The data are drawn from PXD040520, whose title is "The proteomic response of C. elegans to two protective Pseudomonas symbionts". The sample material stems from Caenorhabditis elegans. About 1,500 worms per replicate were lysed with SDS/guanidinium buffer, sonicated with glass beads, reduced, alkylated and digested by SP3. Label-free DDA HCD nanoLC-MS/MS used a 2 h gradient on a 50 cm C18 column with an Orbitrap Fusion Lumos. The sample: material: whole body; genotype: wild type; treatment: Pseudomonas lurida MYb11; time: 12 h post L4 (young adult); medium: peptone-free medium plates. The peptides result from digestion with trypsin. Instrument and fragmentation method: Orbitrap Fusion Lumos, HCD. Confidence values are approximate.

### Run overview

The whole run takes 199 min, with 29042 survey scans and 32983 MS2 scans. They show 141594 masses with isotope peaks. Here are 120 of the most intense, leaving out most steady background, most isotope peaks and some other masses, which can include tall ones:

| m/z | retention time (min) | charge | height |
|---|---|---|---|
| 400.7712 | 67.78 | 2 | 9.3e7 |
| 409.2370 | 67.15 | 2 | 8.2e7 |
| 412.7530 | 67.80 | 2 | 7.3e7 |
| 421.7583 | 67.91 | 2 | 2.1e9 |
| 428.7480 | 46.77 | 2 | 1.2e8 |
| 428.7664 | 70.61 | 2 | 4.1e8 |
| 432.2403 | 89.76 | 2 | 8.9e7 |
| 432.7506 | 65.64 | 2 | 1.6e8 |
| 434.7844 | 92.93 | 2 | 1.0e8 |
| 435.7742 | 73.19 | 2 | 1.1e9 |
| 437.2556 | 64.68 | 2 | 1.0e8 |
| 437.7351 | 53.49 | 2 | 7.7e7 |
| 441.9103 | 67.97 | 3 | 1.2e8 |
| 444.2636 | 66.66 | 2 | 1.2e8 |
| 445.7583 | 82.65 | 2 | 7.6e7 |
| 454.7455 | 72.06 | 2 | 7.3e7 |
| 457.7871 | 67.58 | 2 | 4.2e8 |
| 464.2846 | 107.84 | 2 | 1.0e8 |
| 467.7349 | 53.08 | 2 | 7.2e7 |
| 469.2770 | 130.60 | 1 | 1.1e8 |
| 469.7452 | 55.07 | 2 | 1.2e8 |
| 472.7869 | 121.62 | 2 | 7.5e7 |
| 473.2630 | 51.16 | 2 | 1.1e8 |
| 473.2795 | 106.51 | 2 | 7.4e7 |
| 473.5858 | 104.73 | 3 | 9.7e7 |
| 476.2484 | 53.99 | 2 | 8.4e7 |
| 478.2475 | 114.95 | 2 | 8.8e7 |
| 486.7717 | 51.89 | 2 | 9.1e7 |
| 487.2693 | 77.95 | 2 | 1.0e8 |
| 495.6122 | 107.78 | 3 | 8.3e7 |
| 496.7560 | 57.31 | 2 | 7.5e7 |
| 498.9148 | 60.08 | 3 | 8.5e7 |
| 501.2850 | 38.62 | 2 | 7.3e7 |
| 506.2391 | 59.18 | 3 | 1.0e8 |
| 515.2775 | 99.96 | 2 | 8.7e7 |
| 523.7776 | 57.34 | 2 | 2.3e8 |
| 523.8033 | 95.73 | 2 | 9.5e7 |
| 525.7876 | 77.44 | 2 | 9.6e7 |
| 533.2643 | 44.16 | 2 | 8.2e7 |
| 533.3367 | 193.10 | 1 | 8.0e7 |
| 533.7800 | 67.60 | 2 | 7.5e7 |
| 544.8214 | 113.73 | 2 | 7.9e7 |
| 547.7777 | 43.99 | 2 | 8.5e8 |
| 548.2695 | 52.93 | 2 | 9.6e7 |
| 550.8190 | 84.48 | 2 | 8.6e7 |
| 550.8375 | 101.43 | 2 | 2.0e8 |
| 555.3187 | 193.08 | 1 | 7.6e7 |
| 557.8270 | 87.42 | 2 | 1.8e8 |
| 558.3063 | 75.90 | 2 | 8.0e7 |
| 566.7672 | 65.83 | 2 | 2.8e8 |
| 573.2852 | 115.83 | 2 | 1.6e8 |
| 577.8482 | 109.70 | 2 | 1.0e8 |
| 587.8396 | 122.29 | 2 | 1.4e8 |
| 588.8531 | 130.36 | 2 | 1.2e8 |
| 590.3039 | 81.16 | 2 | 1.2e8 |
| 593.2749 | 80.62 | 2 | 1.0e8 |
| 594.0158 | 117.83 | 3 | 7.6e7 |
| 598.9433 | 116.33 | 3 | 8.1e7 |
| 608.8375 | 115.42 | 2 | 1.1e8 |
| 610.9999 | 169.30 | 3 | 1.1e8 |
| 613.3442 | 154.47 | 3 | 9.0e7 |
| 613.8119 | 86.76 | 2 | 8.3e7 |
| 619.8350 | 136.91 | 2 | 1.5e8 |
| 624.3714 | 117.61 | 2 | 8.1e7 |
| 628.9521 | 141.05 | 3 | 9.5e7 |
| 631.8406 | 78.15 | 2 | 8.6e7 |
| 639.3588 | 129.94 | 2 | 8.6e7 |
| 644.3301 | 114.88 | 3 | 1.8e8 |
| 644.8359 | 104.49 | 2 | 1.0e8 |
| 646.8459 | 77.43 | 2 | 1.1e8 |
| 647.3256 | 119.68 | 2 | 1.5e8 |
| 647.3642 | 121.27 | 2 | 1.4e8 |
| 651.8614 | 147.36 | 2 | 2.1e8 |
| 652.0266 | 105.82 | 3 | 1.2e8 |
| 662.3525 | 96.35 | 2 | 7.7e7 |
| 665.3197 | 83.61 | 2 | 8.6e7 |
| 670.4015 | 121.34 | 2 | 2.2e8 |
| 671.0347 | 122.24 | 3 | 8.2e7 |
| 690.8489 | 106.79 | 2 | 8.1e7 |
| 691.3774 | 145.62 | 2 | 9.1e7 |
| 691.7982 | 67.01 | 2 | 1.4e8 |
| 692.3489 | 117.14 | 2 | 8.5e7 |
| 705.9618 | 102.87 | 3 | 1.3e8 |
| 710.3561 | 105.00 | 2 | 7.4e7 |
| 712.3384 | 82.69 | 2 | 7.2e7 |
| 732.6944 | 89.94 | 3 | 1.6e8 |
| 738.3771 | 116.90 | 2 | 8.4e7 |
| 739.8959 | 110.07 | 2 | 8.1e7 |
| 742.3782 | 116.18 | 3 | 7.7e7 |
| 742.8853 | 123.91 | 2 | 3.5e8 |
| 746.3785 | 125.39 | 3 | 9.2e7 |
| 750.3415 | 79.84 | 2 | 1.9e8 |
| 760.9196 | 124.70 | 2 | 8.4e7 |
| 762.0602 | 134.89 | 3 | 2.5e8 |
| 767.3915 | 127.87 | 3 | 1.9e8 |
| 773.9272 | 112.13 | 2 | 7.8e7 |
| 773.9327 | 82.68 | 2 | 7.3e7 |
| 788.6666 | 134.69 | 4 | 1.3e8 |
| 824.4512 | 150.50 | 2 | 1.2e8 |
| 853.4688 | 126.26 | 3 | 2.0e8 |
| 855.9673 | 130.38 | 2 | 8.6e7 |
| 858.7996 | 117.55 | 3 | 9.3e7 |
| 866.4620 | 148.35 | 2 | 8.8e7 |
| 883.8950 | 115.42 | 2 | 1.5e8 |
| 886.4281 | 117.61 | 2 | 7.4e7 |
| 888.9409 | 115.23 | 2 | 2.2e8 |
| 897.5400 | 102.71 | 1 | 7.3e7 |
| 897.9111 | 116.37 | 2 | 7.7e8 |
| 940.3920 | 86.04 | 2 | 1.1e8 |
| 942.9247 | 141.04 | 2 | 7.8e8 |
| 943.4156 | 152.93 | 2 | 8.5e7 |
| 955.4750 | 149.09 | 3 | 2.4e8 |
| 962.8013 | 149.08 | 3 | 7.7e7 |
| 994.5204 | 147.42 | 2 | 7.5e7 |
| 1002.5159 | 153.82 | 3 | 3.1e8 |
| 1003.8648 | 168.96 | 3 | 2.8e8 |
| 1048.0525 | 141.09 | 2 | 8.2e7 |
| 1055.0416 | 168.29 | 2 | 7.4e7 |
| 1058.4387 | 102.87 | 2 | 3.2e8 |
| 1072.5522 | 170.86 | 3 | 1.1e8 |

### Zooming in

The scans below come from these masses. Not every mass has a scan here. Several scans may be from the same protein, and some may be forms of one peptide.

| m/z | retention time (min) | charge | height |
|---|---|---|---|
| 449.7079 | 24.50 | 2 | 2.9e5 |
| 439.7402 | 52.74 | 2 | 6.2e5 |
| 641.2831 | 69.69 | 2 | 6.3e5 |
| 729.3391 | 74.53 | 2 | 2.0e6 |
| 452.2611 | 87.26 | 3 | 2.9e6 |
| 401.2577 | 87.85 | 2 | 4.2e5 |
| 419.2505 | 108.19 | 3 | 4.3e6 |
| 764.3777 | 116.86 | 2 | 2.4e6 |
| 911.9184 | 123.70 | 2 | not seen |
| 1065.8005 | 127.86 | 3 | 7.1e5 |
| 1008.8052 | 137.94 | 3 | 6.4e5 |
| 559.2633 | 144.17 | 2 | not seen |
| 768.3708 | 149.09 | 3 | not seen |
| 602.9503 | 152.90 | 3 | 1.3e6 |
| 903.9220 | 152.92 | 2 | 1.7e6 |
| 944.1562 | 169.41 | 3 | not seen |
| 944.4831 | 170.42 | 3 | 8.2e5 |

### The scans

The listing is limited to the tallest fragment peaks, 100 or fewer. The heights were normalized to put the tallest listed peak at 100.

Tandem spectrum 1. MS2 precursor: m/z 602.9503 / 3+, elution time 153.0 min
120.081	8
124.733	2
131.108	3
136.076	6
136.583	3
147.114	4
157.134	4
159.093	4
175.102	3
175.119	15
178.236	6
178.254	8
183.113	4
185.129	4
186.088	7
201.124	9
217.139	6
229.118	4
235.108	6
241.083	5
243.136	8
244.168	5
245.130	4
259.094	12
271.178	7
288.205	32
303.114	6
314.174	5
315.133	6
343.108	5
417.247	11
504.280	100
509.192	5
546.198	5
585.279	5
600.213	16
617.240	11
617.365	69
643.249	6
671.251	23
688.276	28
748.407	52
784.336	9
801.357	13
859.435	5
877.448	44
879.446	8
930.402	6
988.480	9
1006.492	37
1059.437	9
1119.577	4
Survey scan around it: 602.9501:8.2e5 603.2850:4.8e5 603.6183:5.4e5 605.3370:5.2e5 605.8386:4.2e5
Annotation:
m/z 175.12: y1 +R
m/z 288.21: y2 +L
m/z 417.25: y3 +E
m/z 504.28: y4 +S
m/z 617.37: y5 +I
m/z 748.41: y6 +M
m/z 877.45: y7 +E
m/z 1006.49: y8 +E
m/z 1119.58: y9 +I
m/z 186.09: b2 +AN
m/z 315.13: b3 +E
m/z 546.20: b5 +C(cam)A
m/z 617.24: b6 +A
m/z 688.28: b7 +A
m/z 801.36: b8 +I
m/z 930.40: b9 +E
m/z 1059.44: b10 +E
m/z 271.18: y2-NH3
m/z 859.44: y7-H2O
m/z 988.48: y8-H2O
m/z 600.21: b6-NH3
m/z 671.25: b7-NH3
m/z 784.34: b8-NH3
m/z 157.13: int. AI-CO
m/z 183.11: int. IS-H2O
m/z 185.13: int. AI
m/z 201.12: int. IS
m/z 241.08: int. EE-H2O
m/z 243.14: int. IE
m/z 259.09: int. EE
m/z 303.11: int. C(cam)AA
m/z 314.17: int. AIE
Putative IDs:
#1 ANEC(cam)AAAIEEMISELR: 99%

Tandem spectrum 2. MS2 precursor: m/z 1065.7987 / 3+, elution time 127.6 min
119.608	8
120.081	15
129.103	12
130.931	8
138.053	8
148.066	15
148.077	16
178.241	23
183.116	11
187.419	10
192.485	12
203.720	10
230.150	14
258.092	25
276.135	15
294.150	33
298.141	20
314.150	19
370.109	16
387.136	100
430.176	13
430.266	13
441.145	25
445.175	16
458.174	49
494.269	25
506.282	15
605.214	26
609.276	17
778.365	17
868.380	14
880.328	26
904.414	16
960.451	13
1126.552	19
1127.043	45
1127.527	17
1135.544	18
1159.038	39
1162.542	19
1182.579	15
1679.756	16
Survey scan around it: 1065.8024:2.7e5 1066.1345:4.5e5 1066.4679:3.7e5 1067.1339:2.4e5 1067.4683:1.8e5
Annotation: nothing assigned
Putative IDs: no confident match

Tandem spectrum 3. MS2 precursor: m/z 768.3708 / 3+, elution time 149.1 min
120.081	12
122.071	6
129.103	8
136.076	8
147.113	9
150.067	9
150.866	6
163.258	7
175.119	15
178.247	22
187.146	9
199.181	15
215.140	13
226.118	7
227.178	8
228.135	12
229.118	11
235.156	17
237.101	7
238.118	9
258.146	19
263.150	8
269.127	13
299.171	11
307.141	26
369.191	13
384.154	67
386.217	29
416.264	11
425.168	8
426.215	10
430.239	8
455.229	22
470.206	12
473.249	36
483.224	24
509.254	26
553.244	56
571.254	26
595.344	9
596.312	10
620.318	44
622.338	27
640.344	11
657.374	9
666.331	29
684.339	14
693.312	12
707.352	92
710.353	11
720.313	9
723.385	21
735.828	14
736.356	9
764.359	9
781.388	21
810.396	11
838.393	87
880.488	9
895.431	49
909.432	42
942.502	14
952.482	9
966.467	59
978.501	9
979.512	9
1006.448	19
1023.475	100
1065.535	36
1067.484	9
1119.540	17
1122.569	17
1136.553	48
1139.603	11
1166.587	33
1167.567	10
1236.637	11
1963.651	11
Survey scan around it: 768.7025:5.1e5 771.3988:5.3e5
Annotation: nothing assigned
Putative IDs: no reliable match

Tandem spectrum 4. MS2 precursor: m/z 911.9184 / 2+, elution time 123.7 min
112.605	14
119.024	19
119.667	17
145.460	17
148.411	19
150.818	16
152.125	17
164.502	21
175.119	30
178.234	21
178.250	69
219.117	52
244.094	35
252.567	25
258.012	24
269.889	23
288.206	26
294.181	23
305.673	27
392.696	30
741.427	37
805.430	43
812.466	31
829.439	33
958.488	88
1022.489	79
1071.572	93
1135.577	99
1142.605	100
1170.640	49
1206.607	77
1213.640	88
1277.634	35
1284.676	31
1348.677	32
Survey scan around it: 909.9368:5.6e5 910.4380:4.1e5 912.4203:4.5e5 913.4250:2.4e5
Against scan 1, this peptide measures about 15.99 Da heavier. Shared peaks include scan 1's y1 and y2. Shifted by that mass: that scan's y8 to 1022.49, y9 to 1135.58.
Annotation:
m/z 175.12: y1 +R
m/z 288.21: y2 +L
m/z 1022.49: y8
m/z 1135.58: y9 +I
m/z 1206.61: y10 +A
m/z 1277.63: y11 +A
m/z 1348.68: y12 +A
m/z 829.44: y7-CH4SO
m/z 958.49: y8-CH4SO
m/z 1071.57: y9-CH4SO
m/z 1142.61: y10-CH4SO
m/z 1213.64: y11-CH4SO
m/z 1284.68: y12-CH4SO
Putative IDs:
#1 ANEC(cam)AAAIEEM(ox)ISELR: 90%

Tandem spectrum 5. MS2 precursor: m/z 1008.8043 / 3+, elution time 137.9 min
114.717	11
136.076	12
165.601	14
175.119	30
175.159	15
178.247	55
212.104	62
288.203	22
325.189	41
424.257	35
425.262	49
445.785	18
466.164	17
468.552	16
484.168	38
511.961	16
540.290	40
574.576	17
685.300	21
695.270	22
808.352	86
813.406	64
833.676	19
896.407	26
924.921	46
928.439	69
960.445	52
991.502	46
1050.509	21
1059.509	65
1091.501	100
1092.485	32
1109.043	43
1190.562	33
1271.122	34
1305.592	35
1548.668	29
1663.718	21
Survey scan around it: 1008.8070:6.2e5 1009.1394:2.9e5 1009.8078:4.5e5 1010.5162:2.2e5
Annotation:
m/z 175.12: y1 +R
m/z 288.20: y2 +L
m/z 425.26: y3 +H
m/z 540.29: y4 +D
m/z 813.41: y6 +C(cam)I
m/z 928.44: y7 +D
m/z 1091.50: y8 +Y
m/z 1190.56: y9 +V
m/z 1305.59: y10 +D
m/z 1548.67: y12 +EN
m/z 1663.72: y13 +D
m/z 896.41: y14++ +K
m/z 924.92: y15++ +G
m/z 960.45: y16++ +A
m/z 1059.51: y18++ +VV
m/z 1109.04: y19++ +V
m/z 1271.12: y22++ +PNL
m/z 484.17: b5
m/z 695.27: b7 +PN
m/z 808.35: b8 +L
m/z 1050.51: y18-H2O++
m/z 466.16: b5-H2O
m/z 212.10: a3
m/z 325.19: int. PNL
m/z 424.26: int. PNLV
m/z 136.08: imm Y
Putative IDs:
#1 (pyro)-QGAEDPNLVVVAGKDENDVYDC(cam)IDHLR: 99%

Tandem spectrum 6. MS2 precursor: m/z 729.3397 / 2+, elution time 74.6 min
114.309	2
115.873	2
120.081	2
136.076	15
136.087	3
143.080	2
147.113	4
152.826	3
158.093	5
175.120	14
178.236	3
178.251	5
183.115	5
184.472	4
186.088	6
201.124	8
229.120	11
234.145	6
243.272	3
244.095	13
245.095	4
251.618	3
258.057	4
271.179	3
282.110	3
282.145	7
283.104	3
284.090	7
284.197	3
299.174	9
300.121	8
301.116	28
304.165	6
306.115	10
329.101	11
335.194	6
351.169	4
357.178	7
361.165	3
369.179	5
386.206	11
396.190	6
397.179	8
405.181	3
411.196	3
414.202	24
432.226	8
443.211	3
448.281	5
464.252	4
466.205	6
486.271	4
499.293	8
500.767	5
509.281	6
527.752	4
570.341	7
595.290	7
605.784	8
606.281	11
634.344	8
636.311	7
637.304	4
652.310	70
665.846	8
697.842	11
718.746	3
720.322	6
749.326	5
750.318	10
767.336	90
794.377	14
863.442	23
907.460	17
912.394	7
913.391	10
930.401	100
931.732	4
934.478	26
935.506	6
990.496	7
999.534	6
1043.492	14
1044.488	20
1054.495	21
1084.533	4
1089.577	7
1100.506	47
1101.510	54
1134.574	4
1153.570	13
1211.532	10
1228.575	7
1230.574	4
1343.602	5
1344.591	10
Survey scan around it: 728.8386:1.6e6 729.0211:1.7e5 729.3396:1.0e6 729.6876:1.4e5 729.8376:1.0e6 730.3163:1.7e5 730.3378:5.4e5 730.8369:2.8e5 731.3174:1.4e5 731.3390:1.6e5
Annotation: nothing assigned
Putative IDs: unknown

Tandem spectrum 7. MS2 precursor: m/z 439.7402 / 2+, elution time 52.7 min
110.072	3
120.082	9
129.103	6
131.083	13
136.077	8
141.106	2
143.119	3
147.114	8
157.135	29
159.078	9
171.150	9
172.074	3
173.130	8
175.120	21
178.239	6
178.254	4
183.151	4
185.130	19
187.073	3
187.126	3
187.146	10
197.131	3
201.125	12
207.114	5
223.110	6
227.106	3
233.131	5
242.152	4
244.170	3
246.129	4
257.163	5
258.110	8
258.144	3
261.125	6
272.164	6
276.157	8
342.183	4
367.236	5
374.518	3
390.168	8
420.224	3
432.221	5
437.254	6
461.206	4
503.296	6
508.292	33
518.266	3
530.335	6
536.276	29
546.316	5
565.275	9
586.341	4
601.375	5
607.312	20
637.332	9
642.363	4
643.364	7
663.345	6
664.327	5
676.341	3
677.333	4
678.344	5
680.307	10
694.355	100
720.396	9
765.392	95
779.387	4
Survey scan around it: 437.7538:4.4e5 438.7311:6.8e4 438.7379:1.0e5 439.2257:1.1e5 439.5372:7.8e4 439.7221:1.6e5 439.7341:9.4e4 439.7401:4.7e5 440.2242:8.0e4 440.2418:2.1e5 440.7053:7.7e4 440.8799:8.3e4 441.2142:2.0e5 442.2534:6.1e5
Annotation:
m/z 175.12: y1 +R
m/z 437.25: y3 +YV
m/z 508.29: y4 +A
m/z 637.33: y5 +E
m/z 694.36: y6 +G
m/z 765.39: y7 +A
m/z 185.13: b2 +IA
m/z 242.15: b3 +G
m/z 257.16: y2-NH3
m/z 420.22: y3-NH3
m/z 676.34: y6-H2O
m/z 677.33: y6-NH3
m/z 157.14: a2
m/z 159.08: int. GE-CO
m/z 187.07: int. GE
m/z 258.11: int. AGE
m/z 136.08: imm Y
Putative IDs:
#1 IAGEAYVR: 99%

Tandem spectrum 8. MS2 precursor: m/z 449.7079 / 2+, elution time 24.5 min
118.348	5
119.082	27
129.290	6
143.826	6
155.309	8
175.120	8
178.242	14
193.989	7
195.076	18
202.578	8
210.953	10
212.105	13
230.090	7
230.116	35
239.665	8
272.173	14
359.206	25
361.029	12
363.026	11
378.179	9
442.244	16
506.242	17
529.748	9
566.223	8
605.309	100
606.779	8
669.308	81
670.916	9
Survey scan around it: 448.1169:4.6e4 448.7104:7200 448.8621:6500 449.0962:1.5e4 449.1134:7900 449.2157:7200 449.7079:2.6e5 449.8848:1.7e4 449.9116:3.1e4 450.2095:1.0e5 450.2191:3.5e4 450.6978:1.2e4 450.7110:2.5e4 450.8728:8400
Annotation:
m/z 175.12: y1 +R
m/z 272.17: y2 +P
m/z 359.21: y3 +S
m/z 506.24: y4 +M(ox)
m/z 669.31: y5 +Y
m/z 230.12: b2 +TQ
m/z 442.24: y4-CH4SO
m/z 605.31: y5-CH4SO
m/z 212.11: b2-H2O
Putative IDs:
#1 TQYM(ox)SPR: 99%

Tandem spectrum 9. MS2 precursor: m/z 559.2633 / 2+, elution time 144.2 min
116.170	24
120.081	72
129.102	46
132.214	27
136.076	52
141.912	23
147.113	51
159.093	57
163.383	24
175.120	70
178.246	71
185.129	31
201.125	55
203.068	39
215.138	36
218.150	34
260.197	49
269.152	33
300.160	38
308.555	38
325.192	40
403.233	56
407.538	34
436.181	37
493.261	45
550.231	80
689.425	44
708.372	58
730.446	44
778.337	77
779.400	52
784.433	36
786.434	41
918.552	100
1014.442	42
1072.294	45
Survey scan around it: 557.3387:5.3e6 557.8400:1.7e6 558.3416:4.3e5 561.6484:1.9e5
Annotation: nothing assigned
Putative IDs: unknown

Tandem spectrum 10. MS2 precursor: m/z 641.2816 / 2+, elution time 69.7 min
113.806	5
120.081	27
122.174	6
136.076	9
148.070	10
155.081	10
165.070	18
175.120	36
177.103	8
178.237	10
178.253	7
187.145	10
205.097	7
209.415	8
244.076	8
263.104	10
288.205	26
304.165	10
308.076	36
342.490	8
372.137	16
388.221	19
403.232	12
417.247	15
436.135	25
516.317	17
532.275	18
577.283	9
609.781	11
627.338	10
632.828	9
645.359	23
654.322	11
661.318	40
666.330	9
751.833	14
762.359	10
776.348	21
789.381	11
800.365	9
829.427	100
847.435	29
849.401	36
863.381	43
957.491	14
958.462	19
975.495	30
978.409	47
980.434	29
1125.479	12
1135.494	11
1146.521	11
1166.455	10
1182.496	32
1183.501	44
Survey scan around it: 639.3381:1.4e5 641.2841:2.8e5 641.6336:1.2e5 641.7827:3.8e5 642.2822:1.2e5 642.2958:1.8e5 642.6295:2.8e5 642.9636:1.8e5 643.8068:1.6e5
Annotation:
m/z 175.12: y1 +R
m/z 403.23: y3 +VE
m/z 532.28: y4 +E
m/z 661.32: y5 +E
m/z 776.35: y6 +D
m/z 863.38: y7 +S
m/z 1125.48: y9 +FD
m/z 1182.50: y10 +G
m/z 304.17: b3 +VGF
m/z 978.41: b9
m/z 120.08: imm F
m/z 1183.50: y10 isotope
Putative IDs:
#1 VGFDSDEEVER: 99%

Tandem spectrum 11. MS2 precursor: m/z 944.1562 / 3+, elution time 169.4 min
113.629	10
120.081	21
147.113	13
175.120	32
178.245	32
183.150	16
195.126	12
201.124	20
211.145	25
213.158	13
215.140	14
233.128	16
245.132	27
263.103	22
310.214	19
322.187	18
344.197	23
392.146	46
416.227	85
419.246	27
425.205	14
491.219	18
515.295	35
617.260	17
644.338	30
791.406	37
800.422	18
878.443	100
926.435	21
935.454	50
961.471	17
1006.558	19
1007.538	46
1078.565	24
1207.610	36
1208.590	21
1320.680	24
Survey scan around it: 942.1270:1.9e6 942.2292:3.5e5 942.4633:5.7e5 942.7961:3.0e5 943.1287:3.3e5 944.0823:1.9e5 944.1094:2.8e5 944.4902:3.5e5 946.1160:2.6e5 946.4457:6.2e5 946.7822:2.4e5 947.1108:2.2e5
Annotation:
m/z 175.12: y1 +R
m/z 416.23: y4 +PSG
m/z 515.30: y5 +V
m/z 644.34: y6 +E
m/z 791.41: y7 +F
m/z 878.44: y8 +S
m/z 1078.57: y10 +SL
m/z 1207.61: y11 +E
m/z 1320.68: y12 +I
m/z 263.10: b2 +FD
m/z 392.15: b3 +E
m/z 491.22: b4 +V
m/z 800.42: b7 +PLV
m/z 183.15: int. PL-CO
m/z 201.12: int. VT
m/z 211.15: int. PL
m/z 213.16: int. LV
m/z 310.21: int. VPL
m/z 120.08: imm F
Putative IDs:
#1 FDEVPLVTPNGDILIESLSFEVPSGR: 99%

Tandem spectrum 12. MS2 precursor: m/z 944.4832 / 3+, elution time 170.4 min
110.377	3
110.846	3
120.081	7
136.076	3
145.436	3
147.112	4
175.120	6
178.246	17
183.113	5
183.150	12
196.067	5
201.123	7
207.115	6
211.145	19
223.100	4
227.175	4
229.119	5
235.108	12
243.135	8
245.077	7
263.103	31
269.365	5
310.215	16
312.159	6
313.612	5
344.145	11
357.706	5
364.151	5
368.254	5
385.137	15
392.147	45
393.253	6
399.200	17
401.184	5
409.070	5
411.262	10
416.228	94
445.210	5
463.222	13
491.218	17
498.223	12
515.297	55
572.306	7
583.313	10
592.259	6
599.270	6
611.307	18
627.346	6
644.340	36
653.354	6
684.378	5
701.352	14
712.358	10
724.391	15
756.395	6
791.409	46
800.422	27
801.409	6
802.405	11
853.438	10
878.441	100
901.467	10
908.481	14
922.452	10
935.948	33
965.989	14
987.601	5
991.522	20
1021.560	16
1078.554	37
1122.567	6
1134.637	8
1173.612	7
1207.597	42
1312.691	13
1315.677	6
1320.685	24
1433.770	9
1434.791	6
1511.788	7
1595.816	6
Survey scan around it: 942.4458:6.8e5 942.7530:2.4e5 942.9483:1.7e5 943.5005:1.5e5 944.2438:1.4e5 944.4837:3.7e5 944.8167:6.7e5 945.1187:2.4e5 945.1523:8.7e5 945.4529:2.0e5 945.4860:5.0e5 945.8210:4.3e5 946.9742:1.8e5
Against scan 11, this peptide measures about 0.98 Da heavier. Recurring here: that scan's y4, y5, y6, y7, y8, y10, y11 and y12.
Annotation:
m/z 175.12: y1 +R
m/z 416.23: y4 +PSG
m/z 515.30: y5 +V
m/z 644.34: y6 +E
m/z 791.41: y7 +F
m/z 878.44: y8 +S
m/z 991.52: y9 +L
m/z 1078.55: y10 +S
m/z 1207.60: y11 +E
m/z 1320.69: y12 +I
m/z 1433.77: y13 +L
m/z 965.99: y18++
m/z 263.10: b2 +FD
m/z 392.15: b3 +E
m/z 491.22: b4 +V
m/z 701.35: b6 +PL
m/z 800.42: b7 +V
m/z 901.47: b8 +T
m/z 1511.79: b14
m/z 399.20: y4-NH3
m/z 235.11: a2
m/z 364.15: a3
m/z 463.22: a4
m/z 183.11: int. VT-H2O
m/z 183.15: int. PL-CO
m/z 201.12: int. VT
m/z 211.15: int. PL
m/z 227.18: int. IL
m/z 229.12: int. EV
m/z 243.14: int. IE
m/z 245.08: int. DE
m/z 310.22: int. VPL
m/z 344.15: int. DEV
m/z 385.14: int. PN(deam)GD
m/z 411.26: int. PLVT
m/z 498.22: int. PN(deam)GDI
m/z 611.31: int. PN(deam)GDIL
m/z 120.08: imm F
Putative IDs:
#1 FDEVPLVTPN(deam)GDILIESLSFEVPSGR: 90%

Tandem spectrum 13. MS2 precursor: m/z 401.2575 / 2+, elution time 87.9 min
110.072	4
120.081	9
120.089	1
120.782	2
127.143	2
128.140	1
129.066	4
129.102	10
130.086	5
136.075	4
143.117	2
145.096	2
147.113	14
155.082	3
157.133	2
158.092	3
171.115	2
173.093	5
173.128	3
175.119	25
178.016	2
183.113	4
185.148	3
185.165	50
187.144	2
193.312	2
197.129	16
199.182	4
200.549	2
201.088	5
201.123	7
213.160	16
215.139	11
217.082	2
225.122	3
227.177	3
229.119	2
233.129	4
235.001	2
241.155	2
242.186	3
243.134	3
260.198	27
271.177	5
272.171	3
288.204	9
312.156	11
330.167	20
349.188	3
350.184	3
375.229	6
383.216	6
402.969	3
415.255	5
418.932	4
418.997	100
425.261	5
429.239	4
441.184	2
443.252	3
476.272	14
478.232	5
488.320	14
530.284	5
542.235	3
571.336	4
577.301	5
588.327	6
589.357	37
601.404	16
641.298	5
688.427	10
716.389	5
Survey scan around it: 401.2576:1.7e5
Annotation:
m/z 147.11: y1 +K
m/z 260.20: y2 +I
m/z 375.23: y3 +D
m/z 476.27: y4 +T
m/z 589.36: y5 +L
m/z 688.43: y6 +V
m/z 213.16: b2 +LV
m/z 129.10: y1-H2O
m/z 130.09: y1-NH3
m/z 242.19: y2-H2O
m/z 185.17: a2
m/z 312.16: int. LTD-H2O
m/z 330.17: int. LTD
m/z 429.24: int. VLTD
m/z 443.25: int. LTDI
Putative IDs:
#1 LVLTDIK: 95%

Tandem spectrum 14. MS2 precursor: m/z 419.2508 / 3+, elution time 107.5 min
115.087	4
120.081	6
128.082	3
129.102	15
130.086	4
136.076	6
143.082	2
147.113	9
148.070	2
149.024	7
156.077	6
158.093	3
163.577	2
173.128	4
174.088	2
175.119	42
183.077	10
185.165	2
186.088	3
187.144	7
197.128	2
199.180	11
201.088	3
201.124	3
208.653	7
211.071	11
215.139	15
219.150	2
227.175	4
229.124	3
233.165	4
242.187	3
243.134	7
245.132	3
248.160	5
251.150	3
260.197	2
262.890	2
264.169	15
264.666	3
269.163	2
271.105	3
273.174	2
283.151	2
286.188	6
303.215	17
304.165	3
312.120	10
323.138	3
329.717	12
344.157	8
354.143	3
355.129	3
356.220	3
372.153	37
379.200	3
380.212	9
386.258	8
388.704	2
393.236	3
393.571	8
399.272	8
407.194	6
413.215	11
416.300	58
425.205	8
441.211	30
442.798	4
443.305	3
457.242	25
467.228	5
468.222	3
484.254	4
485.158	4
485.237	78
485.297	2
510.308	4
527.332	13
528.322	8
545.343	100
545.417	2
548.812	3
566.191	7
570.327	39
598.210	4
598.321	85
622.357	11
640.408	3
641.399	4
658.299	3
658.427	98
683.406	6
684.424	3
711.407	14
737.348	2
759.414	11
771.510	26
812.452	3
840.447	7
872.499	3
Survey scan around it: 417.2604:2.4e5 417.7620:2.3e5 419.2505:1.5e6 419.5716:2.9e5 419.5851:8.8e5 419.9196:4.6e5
Annotation: nothing assigned
Putative IDs: no peptide assigned

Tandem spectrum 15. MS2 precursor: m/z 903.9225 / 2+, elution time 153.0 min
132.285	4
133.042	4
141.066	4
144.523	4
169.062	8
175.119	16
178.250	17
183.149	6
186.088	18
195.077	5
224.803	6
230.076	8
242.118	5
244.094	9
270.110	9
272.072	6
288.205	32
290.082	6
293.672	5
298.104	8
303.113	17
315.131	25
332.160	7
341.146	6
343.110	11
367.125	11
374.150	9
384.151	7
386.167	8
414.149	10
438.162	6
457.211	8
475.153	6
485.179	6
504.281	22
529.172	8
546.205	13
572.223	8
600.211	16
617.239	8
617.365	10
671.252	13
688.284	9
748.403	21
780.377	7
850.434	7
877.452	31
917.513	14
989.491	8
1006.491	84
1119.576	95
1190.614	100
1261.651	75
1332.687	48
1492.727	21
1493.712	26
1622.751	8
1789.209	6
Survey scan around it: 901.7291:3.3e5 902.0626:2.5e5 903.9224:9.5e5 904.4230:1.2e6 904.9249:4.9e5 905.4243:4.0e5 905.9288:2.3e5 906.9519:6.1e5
The same neutral mass as scan 1, in a different charge state and at about the same time. Shared peaks include that scan's y1, y2, y4, y5, y6, y7, y8 and y9.
Annotation:
m/z 175.12: y1 +R
m/z 288.21: y2 +L
m/z 504.28: y4 +SE
m/z 617.37: y5 +I
m/z 748.40: y6 +M
m/z 877.45: y7 +E
m/z 1006.49: y8 +E
m/z 1119.58: y9 +I
m/z 1190.61: y10 +A
m/z 1261.65: y11 +A
m/z 1332.69: y12 +A
m/z 1492.73: y13 +C(cam)
m/z 186.09: b2 +AN
m/z 315.13: b3 +E
m/z 546.21: b5 +C(cam)A
m/z 617.24: b6 +A
m/z 169.06: b2-NH3
m/z 298.10: b3-NH3
m/z 529.17: b5-NH3
m/z 600.21: b6-NH3
m/z 671.25: b7-NH3
m/z 244.09: int. NE
m/z 272.07: int. EC(cam)-H2O
m/z 290.08: int. EC(cam)
m/z 303.11: int. C(cam)AA
m/z 374.15: int. C(cam)AAA
m/z 133.04: imm C(cam)
Putative IDs:
#1 ANEC(cam)AAAIEEMISELR: 99%

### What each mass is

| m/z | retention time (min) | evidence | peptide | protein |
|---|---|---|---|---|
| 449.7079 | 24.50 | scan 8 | TQYM(ox)SPR | vgln-1 |
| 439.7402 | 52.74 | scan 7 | IAGEAYVR | rml-4 |
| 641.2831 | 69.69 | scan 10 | VGFDSDEEVER | rml-4 |
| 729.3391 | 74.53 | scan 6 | no label | - |
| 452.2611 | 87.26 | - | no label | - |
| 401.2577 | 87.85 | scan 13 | LVLTDIK | rml-4 |
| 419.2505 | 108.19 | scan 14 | no label | - |
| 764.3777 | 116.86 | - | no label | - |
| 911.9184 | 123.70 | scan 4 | ANEC(cam)AAAIEEM(ox)ISELR | vgln-1 |
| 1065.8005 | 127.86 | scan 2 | no label | - |
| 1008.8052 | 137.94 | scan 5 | (pyro)-QGAEDPNLVVVAGKDENDVYDC(cam)IDHLR | vgln-1 |
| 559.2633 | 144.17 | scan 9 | no label | - |
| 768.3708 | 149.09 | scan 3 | no label | - |
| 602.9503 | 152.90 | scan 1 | ANEC(cam)AAAIEEMISELR | vgln-1 |
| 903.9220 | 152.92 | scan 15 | ANEC(cam)AAAIEEMISELR | vgln-1 |
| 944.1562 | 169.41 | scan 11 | FDEVPLVTPNGDILIESLSFEVPSGR | pmp-1 |
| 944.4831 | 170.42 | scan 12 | FDEVPLVTPN(deam)GDILIESLSFEVPSGR | pmp-1 |

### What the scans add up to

- Scans 1, 4, 5, 8 and 15: 3 peptides of K Homology domain-containing protein (vgln-1, Q17832). These scans cover residues 1060-1075, 1116-1142 and 1156-1162 of its 1220 residues.
- Scans 7, 10 and 13: 3 peptides of dTDP-D-glucose 4,6-dehydratase (rml-4, Q17556). These scans cover residues 61-67, 165-172 and 368-378 of its 631 residues.